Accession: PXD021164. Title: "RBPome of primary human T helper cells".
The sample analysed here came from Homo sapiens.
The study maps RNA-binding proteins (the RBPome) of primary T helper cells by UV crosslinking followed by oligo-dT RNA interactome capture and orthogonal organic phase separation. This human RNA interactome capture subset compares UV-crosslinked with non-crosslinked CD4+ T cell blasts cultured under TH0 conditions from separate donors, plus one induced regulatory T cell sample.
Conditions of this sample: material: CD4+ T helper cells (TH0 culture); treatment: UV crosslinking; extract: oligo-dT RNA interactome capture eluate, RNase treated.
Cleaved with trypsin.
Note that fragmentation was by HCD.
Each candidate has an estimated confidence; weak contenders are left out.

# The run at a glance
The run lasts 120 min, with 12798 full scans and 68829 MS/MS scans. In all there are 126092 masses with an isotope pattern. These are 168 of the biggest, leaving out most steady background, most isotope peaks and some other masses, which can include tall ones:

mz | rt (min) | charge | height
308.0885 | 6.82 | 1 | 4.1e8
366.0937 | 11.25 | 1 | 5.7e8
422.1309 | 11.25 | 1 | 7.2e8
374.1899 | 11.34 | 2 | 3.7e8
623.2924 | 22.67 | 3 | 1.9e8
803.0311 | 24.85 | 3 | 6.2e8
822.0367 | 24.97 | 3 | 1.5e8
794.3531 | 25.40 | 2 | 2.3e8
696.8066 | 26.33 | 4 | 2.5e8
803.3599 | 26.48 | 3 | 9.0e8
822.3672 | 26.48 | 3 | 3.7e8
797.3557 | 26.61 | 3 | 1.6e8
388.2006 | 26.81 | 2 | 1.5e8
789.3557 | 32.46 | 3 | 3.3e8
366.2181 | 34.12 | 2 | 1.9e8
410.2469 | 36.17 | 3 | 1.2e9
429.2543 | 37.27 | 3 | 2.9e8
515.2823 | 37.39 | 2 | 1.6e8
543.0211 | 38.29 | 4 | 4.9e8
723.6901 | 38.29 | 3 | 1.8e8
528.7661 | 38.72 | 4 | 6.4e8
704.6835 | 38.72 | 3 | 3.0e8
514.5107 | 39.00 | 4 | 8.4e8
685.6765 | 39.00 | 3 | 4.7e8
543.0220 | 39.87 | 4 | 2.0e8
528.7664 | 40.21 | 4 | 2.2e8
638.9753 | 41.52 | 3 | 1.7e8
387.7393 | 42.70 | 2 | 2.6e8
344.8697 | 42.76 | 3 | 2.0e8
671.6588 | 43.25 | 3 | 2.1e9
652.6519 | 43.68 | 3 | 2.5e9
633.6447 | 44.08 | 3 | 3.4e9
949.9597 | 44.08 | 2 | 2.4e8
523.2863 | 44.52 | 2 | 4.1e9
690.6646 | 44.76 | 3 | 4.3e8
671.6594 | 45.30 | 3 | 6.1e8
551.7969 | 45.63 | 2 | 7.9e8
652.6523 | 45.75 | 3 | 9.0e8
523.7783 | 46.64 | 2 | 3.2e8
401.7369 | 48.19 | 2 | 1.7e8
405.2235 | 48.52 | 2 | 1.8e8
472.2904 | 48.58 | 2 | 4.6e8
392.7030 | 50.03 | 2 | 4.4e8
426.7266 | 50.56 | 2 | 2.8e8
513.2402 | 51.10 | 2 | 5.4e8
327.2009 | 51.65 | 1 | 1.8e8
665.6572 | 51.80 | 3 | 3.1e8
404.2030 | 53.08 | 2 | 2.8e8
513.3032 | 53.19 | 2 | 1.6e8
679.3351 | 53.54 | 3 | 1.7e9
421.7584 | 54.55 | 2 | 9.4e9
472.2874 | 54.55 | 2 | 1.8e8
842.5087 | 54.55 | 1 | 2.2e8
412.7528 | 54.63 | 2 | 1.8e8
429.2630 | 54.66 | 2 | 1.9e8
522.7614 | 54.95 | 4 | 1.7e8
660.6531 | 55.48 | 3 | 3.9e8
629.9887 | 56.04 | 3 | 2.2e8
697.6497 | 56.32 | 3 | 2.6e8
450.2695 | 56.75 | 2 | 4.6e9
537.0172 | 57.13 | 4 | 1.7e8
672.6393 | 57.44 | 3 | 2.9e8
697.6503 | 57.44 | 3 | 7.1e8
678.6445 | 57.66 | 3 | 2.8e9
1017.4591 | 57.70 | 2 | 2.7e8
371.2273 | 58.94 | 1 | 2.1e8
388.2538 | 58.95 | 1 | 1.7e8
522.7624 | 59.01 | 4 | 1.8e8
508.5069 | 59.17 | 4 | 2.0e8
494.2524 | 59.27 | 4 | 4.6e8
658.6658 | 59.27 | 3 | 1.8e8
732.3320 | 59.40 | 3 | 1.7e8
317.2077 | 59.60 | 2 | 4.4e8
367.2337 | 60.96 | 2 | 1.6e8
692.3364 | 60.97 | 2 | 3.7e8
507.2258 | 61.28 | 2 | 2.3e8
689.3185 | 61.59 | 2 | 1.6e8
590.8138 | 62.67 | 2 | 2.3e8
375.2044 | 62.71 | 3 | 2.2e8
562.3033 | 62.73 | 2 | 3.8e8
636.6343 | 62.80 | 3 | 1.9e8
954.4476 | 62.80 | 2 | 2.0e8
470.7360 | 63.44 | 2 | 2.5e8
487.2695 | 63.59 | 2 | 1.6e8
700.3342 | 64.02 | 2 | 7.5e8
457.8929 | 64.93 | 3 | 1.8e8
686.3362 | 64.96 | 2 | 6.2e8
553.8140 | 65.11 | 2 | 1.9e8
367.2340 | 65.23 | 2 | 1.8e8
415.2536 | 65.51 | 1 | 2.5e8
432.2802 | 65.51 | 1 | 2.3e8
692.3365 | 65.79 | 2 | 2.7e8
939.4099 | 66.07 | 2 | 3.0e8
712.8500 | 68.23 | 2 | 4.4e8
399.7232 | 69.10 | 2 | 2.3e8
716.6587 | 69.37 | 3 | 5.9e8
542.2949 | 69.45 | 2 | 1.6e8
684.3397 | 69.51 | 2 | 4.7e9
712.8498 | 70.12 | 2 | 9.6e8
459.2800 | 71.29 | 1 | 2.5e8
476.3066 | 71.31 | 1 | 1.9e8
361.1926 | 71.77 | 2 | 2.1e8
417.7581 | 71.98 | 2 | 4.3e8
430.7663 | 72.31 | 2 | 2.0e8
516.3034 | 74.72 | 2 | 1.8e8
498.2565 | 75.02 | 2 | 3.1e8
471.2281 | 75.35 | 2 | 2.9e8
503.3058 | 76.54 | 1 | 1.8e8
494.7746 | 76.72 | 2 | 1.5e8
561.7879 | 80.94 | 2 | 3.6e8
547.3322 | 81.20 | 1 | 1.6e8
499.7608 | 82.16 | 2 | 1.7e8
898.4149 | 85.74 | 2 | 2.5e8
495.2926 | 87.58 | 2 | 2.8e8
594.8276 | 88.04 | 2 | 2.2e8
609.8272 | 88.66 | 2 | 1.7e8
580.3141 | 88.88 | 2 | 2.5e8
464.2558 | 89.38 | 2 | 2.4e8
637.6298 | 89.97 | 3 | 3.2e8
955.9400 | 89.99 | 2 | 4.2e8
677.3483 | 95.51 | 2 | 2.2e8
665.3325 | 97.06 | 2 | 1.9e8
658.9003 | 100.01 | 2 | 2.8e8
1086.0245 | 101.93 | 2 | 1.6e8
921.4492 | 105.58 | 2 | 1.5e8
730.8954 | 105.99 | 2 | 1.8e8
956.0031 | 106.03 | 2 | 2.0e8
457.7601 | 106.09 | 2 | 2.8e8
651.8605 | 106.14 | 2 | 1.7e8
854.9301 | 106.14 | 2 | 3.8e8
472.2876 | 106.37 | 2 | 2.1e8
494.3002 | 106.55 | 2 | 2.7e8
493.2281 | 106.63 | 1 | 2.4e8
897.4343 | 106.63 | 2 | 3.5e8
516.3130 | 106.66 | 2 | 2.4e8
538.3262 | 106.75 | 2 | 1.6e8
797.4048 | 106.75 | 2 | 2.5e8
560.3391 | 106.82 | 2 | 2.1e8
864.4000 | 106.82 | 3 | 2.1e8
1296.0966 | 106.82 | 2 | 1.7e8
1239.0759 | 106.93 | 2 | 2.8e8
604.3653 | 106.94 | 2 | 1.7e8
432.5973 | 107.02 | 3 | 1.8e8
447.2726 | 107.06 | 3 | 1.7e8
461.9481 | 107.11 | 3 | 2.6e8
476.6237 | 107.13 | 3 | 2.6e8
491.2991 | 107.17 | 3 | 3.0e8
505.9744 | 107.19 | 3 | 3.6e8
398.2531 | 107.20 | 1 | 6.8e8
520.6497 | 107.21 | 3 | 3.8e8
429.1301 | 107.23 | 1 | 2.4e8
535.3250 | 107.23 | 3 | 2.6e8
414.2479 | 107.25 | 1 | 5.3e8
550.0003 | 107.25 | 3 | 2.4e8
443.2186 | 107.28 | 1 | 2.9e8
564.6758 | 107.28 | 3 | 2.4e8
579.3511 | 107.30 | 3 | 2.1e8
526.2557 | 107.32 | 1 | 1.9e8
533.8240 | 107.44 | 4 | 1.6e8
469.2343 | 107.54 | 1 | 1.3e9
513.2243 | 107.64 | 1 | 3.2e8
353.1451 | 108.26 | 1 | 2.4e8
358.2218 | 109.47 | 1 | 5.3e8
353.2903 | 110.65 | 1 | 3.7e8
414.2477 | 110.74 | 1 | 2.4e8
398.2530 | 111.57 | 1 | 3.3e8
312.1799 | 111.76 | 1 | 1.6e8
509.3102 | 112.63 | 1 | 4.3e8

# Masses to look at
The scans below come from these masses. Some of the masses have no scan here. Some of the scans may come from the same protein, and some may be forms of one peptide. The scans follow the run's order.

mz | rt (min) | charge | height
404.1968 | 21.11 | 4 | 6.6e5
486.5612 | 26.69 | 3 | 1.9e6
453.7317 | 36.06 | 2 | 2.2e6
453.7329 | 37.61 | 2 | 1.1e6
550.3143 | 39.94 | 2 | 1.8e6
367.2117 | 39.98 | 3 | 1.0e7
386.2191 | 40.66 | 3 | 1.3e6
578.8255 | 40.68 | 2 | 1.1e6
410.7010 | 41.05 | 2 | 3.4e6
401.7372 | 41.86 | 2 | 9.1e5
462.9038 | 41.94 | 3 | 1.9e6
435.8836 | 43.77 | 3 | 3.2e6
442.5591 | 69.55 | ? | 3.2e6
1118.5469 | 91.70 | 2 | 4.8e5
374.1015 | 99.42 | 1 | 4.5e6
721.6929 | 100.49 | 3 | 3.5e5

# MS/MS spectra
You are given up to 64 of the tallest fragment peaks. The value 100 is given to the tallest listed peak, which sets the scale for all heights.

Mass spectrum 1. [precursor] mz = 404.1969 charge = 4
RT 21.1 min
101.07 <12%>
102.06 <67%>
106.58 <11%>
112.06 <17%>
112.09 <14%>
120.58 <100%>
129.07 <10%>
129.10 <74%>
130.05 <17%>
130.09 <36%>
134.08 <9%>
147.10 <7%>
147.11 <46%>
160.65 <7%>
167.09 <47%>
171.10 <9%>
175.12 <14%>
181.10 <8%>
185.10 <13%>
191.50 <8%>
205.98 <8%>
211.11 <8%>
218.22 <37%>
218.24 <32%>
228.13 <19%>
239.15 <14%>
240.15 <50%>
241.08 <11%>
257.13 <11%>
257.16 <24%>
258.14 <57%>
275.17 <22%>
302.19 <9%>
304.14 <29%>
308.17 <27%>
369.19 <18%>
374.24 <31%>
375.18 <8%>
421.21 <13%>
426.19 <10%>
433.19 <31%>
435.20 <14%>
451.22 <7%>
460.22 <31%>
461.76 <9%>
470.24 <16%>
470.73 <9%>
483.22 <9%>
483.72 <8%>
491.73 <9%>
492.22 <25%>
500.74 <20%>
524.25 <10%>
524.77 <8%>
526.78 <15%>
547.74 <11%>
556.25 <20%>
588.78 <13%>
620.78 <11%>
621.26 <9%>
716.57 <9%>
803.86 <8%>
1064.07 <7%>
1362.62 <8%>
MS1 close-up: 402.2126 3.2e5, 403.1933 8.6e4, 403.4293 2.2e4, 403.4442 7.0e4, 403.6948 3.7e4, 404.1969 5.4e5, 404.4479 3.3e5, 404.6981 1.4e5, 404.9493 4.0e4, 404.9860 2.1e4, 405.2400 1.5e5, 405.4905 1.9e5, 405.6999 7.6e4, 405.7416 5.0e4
Match: RM[+15.9949]EELH[+57.0215]NQEVQK (0.85)
Annotation: y1 at 147.11; y2 at 275.17; y3 at 374.24; y7++ at 470.24; y8++ at 526.78; b2 at 304.14; b3 at 433.19; b6++ at 435.20; b7++ at 492.22; b8++ at 556.25; b9++ at 620.78; y1-H2O at 129.10; y1-NH3 at 130.09; y2-H2O at 257.16; y2-NH3 at 258.14; b3-CH4SO at 369.19; b6-H2O++ at 426.19; b7-H2O++ at 483.22; b8-NH3++ at 547.74; imm. Q at 101.07; imm. E at 102.06; imm. R-NH3 at 112.09

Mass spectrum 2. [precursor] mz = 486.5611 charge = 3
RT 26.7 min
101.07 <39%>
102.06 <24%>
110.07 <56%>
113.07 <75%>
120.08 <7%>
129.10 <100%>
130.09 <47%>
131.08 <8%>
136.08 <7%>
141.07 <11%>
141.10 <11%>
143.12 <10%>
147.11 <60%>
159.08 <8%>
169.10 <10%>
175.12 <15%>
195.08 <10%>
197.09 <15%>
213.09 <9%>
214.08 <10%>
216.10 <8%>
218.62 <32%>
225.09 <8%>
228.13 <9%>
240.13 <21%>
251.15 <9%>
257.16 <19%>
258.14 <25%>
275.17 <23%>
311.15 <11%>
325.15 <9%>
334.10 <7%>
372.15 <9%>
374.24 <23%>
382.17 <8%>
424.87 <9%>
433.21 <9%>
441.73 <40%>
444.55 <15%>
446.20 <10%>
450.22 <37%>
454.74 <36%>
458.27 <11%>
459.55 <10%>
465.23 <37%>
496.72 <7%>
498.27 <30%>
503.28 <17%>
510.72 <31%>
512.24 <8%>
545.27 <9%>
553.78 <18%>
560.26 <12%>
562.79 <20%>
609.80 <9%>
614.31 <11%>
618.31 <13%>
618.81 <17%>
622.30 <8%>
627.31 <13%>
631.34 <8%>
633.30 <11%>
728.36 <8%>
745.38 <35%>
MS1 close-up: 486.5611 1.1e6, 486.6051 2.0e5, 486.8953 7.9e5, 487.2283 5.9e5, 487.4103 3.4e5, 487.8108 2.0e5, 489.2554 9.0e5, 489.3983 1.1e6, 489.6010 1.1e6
Against scan 1, the neutral mass is about 156.10 Da lighter. Recurring here: that scan's y1, y2 and y3.
Match: [+57.0215]-M[+15.9949]EELHNQEVQK (0.85); M[+15.9949]E[+57.0215]ELHNQEVQK (0.05)
Annotation, taking the likeliest candidate: y1 at 147.11; y2 at 275.17; y3 at 374.24; y4 at 503.28; y5 at 631.34; y6 at 745.38; y7++ at 441.73; y8++ at 498.27; y9++ at 562.79; y10++ at 627.31; b2 at 334.10; y1-H2O at 129.10; y1-NH3 at 130.09; y2-H2O at 257.16; y2-NH3 at 258.14; y5-NH3 at 614.31; y6-NH3 at 728.36; y7-NH3++ at 433.21; y9-H2O++ at 553.78; y10-H2O++ at 618.31; b4-CH4SO at 512.24; precursor-CH4SO+++ at 465.23; internal-NQE at 372.15; imm. Q at 101.07; imm. E at 102.06; imm. H at 110.07; y10-H2O++ iso1 at 618.81

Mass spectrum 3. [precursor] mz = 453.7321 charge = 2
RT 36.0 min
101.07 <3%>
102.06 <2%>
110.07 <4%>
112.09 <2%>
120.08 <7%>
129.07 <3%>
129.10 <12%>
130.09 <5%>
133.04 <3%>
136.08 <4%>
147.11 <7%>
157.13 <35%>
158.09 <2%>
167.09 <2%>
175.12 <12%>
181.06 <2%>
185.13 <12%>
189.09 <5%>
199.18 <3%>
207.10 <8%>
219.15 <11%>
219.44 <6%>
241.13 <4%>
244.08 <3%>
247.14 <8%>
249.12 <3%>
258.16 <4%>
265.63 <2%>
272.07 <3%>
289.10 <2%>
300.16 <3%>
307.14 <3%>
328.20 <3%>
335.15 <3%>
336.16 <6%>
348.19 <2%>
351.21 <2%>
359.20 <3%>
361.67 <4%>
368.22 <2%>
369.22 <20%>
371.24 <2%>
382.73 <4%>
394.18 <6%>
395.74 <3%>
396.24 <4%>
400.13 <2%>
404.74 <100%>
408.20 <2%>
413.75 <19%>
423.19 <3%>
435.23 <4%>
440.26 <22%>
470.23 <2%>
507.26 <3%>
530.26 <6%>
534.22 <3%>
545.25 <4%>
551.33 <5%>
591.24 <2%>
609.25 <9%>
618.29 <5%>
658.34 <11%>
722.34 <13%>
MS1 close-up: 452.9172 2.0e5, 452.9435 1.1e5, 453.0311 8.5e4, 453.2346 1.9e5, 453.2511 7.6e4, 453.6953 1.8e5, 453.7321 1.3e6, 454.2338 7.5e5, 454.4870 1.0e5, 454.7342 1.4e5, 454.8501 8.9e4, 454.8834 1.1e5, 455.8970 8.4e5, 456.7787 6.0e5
Match: ALIE[+57.0215]M[+15.9949]EK (0.60)
Annotation: y1 at 147.11; y3 at 423.19; y4 at 609.25; y5 at 722.34; y5++ at 361.67; b2 at 185.13; y1-H2O at 129.10; y1-NH3 at 130.09; y4-CH4SO at 545.25; y4-H2O at 591.24; y5-CH4SO at 658.34; a2 at 157.13; imm. E at 102.06

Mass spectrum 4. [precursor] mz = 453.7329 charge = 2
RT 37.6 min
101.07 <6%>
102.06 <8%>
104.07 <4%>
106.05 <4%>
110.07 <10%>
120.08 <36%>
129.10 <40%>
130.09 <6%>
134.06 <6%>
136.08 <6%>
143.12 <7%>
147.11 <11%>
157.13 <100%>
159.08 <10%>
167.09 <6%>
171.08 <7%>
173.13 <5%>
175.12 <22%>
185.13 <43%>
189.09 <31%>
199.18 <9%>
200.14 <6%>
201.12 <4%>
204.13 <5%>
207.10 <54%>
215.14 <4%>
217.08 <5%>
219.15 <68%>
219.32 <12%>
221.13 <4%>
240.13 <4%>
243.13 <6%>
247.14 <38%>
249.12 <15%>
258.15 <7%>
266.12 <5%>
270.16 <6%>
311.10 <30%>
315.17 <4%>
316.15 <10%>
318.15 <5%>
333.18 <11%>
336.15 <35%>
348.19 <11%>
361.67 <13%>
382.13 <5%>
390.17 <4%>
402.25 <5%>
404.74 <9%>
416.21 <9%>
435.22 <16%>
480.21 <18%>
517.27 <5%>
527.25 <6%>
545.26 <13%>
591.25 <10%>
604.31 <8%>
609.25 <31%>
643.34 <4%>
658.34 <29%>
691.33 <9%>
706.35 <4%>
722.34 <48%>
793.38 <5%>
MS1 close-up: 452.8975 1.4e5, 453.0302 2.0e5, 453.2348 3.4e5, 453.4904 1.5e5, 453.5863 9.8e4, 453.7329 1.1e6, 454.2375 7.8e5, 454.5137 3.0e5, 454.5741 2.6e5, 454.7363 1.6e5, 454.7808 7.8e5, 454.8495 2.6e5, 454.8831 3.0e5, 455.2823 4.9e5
Match: ALIEM[+15.9949]E[+57.0215]K (0.75)
Annotation: y1 at 147.11; y2 at 333.18; y3 at 480.21; y4 at 609.25; y5 at 722.34; y5++ at 361.67; b2 at 185.13; y1-H2O at 129.10; y1-NH3 at 130.09; y2-H2O at 315.17; y2-NH3 at 316.15; y3-CH4SO at 416.21; y4-CH4SO at 545.26; y4-H2O at 591.25; y5-CH4SO at 658.34; a2 at 157.13; internal-IEM[+15.9949] at 390.17; imm. E at 102.06

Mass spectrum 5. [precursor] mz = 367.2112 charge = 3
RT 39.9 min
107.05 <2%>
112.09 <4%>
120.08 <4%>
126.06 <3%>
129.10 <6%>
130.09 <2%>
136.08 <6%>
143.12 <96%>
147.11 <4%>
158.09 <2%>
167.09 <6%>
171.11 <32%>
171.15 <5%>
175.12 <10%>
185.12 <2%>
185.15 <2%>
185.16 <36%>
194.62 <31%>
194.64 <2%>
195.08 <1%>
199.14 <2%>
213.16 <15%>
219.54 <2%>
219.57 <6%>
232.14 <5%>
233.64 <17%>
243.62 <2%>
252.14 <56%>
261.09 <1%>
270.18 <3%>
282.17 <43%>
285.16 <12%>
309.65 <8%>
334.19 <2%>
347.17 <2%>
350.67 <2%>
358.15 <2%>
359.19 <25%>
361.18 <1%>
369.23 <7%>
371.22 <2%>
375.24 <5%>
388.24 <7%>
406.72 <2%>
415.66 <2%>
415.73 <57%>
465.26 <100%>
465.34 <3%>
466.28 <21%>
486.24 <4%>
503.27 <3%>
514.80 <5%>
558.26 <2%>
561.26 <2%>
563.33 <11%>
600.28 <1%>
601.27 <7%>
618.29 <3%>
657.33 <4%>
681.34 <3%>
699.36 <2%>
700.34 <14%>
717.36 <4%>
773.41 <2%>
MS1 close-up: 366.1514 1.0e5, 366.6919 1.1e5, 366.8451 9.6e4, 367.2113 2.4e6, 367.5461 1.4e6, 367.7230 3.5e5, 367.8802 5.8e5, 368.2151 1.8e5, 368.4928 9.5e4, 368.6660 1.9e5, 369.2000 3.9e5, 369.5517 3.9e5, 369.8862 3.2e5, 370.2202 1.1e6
Match: AVVIVDDRGR (0.99)
Annotation: y1 at 175.12; y2 at 232.14; y3 at 388.24; y3++ at 194.62; y4 at 503.27; y4++ at 252.14; y5 at 618.29; y5++ at 309.65; y6 at 717.36; y6++ at 359.19; y7++ at 415.73; y8++ at 465.26; y9++ at 514.80; b2 at 171.11; b3 at 270.18; y1-NH3 at 158.09; y3-NH3 at 371.22; y4-NH3 at 486.24; y4-NH3++ at 243.62; y5-H2O at 600.28; y5-NH3 at 601.27; y6-H2O at 699.36; y6-NH3 at 700.34; y6-NH3++ at 350.67; y7-H2O++ at 406.72; a2 at 143.12; internal-VV-CO at 171.15; internal-VI-CO at 185.16; internal-VV at 199.14; internal-VI at 213.16; imm. R-NH3 at 112.09

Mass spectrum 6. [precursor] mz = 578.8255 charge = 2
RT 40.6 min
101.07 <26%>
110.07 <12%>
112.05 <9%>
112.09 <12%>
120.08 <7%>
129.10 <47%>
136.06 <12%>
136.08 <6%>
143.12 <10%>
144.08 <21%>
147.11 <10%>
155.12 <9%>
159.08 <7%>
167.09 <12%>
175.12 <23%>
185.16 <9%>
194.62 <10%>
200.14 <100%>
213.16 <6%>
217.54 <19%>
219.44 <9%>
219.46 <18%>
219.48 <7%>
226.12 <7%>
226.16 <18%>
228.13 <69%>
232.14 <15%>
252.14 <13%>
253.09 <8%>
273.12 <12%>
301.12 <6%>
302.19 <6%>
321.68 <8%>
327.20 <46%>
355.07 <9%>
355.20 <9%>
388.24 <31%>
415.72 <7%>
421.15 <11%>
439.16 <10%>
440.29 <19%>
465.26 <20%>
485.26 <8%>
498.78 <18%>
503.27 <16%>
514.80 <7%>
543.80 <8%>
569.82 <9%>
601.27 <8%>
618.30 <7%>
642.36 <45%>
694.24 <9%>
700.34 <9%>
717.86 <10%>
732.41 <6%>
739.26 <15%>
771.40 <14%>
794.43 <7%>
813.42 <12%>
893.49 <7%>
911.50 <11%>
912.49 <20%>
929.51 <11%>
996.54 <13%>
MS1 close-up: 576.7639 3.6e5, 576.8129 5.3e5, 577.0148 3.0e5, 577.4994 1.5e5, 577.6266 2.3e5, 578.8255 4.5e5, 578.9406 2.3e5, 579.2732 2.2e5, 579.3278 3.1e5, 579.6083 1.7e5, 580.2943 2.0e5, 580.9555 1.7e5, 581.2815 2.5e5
Compared with scan 5, the neutral mass is about 57.02 Da heavier. The peaks in common include that scan's y1, y2, y3, y4, y5, y7++, y8++ and y9++. Shifted by that mass: that scan's b2 to 228.13, b3 to 327.20.
Match: [+57.0215]-AVVIVDDRGR (0.90)
Annotation: y1 at 175.12; y2 at 232.14; y3 at 388.24; y4 at 503.27; y5 at 618.30; y7++ at 415.72; y8 at 929.51; y8++ at 465.26; y9++ at 514.80; b2 at 228.13; b3 at 327.20; b4 at 440.29; y4-H2O at 485.26; y5-NH3 at 601.27; y6-NH3 at 700.34; y7-NH3 at 813.42; y8-H2O at 911.50; y8-NH3 at 912.49; a1 at 101.07; a2 at 200.14; precursor-H2O++ at 569.82; internal-VI-CO at 185.16; internal-VI at 213.16; imm. R-NH3 at 112.09

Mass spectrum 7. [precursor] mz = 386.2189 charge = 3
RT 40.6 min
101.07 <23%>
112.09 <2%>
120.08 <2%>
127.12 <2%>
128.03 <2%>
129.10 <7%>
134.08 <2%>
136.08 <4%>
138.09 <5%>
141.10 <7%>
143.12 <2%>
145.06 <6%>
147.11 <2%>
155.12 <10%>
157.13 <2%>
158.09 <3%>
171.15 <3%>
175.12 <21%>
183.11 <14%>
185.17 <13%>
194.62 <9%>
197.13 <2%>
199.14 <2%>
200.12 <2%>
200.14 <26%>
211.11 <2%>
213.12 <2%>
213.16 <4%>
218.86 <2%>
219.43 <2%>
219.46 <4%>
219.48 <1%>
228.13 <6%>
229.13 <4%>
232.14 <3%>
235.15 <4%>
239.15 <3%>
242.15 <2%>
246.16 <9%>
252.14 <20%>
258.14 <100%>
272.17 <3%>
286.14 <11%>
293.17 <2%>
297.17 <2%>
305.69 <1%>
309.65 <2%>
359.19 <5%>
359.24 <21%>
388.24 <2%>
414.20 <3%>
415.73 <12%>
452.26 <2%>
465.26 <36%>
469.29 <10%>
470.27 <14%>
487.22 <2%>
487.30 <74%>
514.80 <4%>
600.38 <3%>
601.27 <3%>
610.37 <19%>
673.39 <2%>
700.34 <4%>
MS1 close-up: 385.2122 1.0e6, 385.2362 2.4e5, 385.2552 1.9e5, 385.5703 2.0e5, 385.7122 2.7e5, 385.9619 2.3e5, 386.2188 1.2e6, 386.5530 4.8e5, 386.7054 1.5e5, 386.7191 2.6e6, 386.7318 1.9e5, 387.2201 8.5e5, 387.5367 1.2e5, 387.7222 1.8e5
The same neutral mass as scan 6, at another charge and at about the same time. Recurring here: scan 6's b2, y1, y2, y3, y7++, y8++ and y9++.
Match: [+57.0215]-AVVIVDDRGR (0.85)
Annotation: y1 at 175.12; y2 at 232.14; y3 at 388.24; y3++ at 194.62; y4++ at 252.14; y5++ at 309.65; y6++ at 359.19; y7++ at 415.73; y8++ at 465.26; y9++ at 514.80; b2 at 228.13; y1-NH3 at 158.09; y5-NH3 at 601.27; y6-NH3 at 700.34; a1 at 101.07; a2 at 200.14; imm. R-NH3 at 112.09

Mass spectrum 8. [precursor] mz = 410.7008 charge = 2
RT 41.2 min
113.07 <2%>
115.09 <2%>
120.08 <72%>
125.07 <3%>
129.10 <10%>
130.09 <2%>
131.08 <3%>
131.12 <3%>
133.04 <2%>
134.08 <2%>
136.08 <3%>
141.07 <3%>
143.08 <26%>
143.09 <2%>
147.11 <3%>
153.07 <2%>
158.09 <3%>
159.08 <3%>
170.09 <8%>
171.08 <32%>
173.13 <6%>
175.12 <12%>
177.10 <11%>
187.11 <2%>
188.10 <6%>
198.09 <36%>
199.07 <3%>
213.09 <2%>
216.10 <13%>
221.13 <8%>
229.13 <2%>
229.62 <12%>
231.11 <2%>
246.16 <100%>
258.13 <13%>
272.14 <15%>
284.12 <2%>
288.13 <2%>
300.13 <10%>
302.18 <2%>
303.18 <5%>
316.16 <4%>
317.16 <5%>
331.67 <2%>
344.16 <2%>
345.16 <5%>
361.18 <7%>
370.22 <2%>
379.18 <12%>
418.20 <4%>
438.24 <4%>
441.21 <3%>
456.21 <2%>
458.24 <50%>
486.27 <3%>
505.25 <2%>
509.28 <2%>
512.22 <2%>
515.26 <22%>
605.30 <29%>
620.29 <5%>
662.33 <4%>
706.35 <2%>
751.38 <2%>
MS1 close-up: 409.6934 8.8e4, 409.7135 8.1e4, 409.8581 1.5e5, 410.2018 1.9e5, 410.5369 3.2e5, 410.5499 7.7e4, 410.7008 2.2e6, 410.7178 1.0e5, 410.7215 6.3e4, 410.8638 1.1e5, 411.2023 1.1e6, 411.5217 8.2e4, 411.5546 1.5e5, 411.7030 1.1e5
Match: [+57.0215]-GTFPDAR (0.70)
Annotation: y1 at 175.12; y2 at 246.16; y3 at 361.18; y4 at 458.24; y4++ at 229.62; y5 at 605.30; y6 at 706.35; b2 at 216.10; y1-NH3 at 158.09; y2-NH3 at 229.13; y3-NH3 at 344.16; y4-NH3 at 441.21; b2-H2O at 198.09; b3-H2O at 345.16; a2 at 188.10; internal-PD at 213.09; internal-PDA at 284.12; imm. F at 120.08

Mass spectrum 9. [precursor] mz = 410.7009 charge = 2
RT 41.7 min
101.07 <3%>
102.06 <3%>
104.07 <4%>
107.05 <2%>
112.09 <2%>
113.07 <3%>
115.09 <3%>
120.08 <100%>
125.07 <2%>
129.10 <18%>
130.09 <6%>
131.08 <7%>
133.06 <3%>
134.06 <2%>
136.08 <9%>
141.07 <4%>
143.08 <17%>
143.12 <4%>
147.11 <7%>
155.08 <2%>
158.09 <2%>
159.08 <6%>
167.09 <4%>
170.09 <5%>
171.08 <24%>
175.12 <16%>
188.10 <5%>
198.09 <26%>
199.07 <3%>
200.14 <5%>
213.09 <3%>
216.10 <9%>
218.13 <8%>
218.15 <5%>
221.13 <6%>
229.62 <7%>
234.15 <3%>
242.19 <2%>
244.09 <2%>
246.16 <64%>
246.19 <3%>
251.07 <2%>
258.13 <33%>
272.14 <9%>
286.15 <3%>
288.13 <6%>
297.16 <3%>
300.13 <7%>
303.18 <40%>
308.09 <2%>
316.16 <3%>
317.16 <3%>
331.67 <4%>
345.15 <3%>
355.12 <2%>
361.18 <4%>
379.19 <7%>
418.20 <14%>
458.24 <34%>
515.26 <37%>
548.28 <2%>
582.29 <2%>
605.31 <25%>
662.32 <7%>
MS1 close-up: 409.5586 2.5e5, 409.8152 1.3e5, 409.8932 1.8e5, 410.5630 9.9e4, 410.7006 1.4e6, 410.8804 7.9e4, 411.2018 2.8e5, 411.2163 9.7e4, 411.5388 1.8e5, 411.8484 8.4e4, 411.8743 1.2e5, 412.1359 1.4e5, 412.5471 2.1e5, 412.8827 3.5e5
Match: [+57.0215]-GTFPDAR (0.30); GTFPD[+57.0215]AR (0.25)
Annotation, taking the likeliest candidate: y1 at 175.12; y2 at 246.16; y3 at 361.18; y4 at 458.24; y4++ at 229.62; y5 at 605.31; b2 at 216.10; y1-NH3 at 158.09; b2-H2O at 198.09; b3-H2O at 345.15; a2 at 188.10; internal-PD at 213.09; imm. R-NH3 at 112.09; imm. F at 120.08

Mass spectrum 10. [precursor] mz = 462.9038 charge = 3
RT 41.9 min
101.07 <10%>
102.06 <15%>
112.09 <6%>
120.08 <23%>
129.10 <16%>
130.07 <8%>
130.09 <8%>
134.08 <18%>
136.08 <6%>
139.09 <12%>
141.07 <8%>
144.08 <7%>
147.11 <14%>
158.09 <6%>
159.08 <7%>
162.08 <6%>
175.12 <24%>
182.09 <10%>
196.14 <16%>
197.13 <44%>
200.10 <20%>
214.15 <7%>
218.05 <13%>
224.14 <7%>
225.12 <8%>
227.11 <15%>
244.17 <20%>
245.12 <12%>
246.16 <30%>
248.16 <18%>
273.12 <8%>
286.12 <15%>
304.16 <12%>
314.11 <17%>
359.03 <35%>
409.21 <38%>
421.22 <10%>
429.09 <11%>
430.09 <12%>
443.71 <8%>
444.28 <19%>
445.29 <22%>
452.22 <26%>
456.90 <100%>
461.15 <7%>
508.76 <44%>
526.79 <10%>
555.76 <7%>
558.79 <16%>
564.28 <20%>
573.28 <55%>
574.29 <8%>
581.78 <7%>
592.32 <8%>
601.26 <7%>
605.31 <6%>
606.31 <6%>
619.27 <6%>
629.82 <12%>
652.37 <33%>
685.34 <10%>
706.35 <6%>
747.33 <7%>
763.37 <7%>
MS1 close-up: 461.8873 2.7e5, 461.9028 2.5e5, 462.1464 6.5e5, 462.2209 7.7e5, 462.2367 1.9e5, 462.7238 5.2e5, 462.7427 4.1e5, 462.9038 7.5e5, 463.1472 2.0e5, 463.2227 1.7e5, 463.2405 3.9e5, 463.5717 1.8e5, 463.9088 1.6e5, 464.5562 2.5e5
Match: QLELRQE[+57.0215]EER (0.40); QLELRQEE[+57.0215]ER (0.35)
Annotation, taking the likeliest candidate: y1 at 175.12; y2 at 304.16; y4 at 619.27; y5 at 747.33; y6++ at 452.22; y7++ at 508.76; y8++ at 573.28; y9++ at 629.82; y1-NH3 at 158.09; y4-H2O at 601.26; y6-NH3++ at 443.71; y8-H2O++ at 564.28; b2-H2O at 224.14; b2-NH3 at 225.12; a1 at 101.07; a2 at 214.15; precursor-H2O+++ at 456.90; imm. E at 102.06; imm. R-NH3 at 112.09

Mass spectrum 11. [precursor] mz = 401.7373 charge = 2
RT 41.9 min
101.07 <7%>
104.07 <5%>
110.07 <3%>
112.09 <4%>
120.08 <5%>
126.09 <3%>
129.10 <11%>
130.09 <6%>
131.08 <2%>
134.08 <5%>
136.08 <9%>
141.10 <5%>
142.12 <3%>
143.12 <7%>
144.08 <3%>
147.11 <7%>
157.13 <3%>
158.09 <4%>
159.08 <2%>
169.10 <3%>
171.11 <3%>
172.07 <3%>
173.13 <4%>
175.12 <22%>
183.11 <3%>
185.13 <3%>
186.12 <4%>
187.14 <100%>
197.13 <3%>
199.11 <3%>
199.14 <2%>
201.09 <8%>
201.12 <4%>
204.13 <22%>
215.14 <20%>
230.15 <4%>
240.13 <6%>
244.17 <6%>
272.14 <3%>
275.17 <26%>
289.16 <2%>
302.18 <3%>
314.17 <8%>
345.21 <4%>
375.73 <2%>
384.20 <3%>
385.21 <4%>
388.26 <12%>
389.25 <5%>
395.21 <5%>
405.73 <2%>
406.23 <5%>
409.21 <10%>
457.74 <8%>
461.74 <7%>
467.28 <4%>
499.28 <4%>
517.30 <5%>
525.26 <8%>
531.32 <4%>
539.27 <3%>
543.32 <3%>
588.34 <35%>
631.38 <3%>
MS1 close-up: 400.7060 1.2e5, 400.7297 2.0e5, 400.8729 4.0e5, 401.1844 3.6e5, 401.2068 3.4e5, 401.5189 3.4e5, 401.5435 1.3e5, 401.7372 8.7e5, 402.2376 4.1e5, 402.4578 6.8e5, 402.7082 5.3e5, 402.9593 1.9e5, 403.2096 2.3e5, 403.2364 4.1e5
Match: no reliable match

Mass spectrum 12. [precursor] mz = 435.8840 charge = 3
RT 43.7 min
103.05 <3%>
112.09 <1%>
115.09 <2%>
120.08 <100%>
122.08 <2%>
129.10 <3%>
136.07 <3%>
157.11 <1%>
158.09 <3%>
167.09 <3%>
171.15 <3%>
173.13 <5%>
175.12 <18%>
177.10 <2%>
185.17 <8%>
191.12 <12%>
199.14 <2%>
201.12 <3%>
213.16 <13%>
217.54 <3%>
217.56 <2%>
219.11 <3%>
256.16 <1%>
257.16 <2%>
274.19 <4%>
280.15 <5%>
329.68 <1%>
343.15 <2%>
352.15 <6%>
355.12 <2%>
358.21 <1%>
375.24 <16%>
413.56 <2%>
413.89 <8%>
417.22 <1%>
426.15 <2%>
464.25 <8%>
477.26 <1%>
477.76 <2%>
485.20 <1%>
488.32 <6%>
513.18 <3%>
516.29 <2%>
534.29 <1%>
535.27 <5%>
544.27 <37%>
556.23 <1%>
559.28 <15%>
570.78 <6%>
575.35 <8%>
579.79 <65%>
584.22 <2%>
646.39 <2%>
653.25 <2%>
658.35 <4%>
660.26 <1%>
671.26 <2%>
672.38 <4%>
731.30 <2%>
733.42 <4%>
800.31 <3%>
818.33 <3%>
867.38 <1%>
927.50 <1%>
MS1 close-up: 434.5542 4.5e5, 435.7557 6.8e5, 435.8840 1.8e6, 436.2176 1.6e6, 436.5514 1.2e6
Match: FAC[+57.0215]H[+57.0215]SASLTVR (0.90)
Annotation: y1 at 175.12; y2 at 274.19; y3 at 375.24; y4 at 488.32; y5 at 575.35; y6 at 646.39; y7 at 733.42; y8 at 927.50; y8++ at 464.25; y9++ at 544.27; y10++ at 579.79; b2 at 219.11; b5 at 660.26; b6 at 731.30; b7 at 818.33; y1-H2O at 157.11; y1-NH3 at 158.09; y2-NH3 at 257.16; y3-NH3 at 358.21; y9-H2O++ at 535.27; y10-H2O++ at 570.78; b7-H2O at 800.31; a2 at 191.12; internal-SL-CO at 173.13; internal-SL at 201.12; internal-C[+57.0215]H[+57.0215] at 355.12; internal-AC[+57.0215]H[+57.0215] at 426.15; internal-AC[+57.0215]H[+57.0215]S at 513.18; imm. R-NH3 at 112.09; imm. F at 120.08

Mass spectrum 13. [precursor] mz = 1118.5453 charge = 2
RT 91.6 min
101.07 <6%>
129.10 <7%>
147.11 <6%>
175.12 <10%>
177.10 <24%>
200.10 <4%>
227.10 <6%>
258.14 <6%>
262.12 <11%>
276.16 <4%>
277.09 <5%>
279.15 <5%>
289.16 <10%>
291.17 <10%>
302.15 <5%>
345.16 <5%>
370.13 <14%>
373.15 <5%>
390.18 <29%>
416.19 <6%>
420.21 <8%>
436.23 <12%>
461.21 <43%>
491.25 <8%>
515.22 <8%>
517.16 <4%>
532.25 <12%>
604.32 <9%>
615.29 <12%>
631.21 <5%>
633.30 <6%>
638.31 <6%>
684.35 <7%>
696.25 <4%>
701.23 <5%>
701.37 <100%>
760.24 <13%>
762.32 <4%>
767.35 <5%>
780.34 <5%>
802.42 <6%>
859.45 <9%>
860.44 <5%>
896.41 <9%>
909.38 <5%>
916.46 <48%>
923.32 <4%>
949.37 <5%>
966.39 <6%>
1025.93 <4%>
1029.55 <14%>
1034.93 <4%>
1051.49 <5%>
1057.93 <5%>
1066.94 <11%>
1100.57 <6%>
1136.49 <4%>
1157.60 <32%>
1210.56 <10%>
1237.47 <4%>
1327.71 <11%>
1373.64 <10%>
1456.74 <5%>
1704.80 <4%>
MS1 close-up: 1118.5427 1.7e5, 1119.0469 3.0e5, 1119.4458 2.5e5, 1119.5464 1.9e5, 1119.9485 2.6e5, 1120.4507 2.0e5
Match: [+57.0215]-FGQAATM[+15.9949]EGIGAIGGTPPAFNR (0.75)
Annotation: y1 at 175.12; y2 at 289.16; y3 at 436.23; y5 at 604.32; y6 at 701.37; y7 at 802.42; y9 at 916.46; y10 at 1029.55; y11 at 1100.57; y12 at 1157.60; y14 at 1327.71; y15 at 1456.74; b2 at 262.12; b3 at 390.18; b4 at 461.21; b5 at 532.25; b6 at 633.30; b7 at 780.34; b8 at 909.38; b9 at 966.39; b11 at 1136.49; y6-NH3 at 684.35; b3-NH3 at 373.15; b5-NH3 at 515.22; b6-H2O at 615.29; b7-H2O at 762.32; b9-NH3 at 949.37; a1 at 177.10; internal-QA at 200.10; internal-M[+15.9949]E at 277.09; imm. Q at 101.07

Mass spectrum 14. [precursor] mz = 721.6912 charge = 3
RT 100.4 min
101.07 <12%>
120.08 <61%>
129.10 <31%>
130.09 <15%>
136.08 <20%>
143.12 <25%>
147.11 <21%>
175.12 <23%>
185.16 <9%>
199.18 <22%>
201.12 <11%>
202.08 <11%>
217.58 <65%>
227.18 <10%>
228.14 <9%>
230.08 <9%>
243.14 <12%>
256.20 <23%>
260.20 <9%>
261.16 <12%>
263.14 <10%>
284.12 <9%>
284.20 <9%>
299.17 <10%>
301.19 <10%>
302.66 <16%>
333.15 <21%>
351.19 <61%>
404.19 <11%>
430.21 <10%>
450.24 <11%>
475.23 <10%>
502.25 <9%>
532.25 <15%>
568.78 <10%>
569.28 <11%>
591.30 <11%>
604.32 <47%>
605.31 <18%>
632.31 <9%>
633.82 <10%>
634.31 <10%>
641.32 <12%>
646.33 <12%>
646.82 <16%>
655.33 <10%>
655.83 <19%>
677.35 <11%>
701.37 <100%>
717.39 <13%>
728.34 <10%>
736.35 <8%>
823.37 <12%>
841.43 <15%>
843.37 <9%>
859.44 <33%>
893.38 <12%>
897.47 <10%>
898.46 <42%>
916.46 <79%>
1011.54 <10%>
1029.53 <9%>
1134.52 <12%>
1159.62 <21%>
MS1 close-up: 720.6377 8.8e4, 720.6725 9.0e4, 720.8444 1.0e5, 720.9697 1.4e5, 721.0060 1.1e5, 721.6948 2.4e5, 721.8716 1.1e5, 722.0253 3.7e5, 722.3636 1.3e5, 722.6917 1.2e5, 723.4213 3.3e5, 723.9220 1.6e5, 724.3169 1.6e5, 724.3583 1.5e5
Match: FGQAATMEGIGAIGGTPPAFNR (0.90)
Annotation: y1 at 175.12; y5 at 604.32; y5++ at 302.66; y6 at 701.37; y6++ at 351.19; y8 at 859.44; y9 at 916.46; y10 at 1029.53; b3 at 333.15; b4 at 404.19; b5 at 475.23; b9 at 893.38; b12 at 1134.52; y8-H2O at 841.43; y9-H2O at 898.46; y10-H2O at 1011.54; internal-GIG at 228.14; internal-GIGA at 299.17; internal-PAFN at 430.21; imm. Q at 101.07; imm. F at 120.08

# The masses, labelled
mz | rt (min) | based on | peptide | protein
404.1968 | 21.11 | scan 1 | RM[+15.9949]EELH[+57.0215]NQEVQK | NONO
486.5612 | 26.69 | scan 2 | [+57.0215]-M[+15.9949]EELHNQEVQK (site uncertain) | NONO
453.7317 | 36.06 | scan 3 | ALIE[+57.0215]M[+15.9949]EK (uncertain) | NONO, if the peptide is right
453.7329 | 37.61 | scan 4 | ALIEM[+15.9949]E[+57.0215]K (uncertain) | NONO, if the peptide is right
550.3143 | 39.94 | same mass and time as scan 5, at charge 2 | AVVIVDDRGR | NONO (or a close relative)
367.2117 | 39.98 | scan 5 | AVVIVDDRGR | NONO (or a close relative)
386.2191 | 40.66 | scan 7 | [+57.0215]-AVVIVDDRGR | NONO (or a close relative)
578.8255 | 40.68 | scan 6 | [+57.0215]-AVVIVDDRGR | NONO (or a close relative)
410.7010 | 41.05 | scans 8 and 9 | [+57.0215]-GTFPDAR (uncertain) | NONO, if the peptide is right
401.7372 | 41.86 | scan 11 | unknown | -
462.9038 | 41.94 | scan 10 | QLELRQE[+57.0215]EER (only a guess) | NONO, if the peptide is right
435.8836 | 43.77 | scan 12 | FAC[+57.0215]H[+57.0215]SASLTVR | NONO
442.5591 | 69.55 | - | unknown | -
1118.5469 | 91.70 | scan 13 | [+57.0215]-FGQAATM[+15.9949]EGIGAIGGTPPAFNR (uncertain) | NONO, if the peptide is right
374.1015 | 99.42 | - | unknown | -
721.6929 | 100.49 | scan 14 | FGQAATMEGIGAIGGTPPAFNR | NONO

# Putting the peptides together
- Scans 1, 2, 5, 6, 7, 12 and 14: 5 peptides of Non-POU domain-containing octamer-binding protein (NONO, Q15233). These scans cover residues 143-153, 177-186, 325-336 and 435-456 of its 471 residues. 1 of the peptides could also come from a close relative. Scans 3, 4, 8, 9, 10 and 13 may belong here too.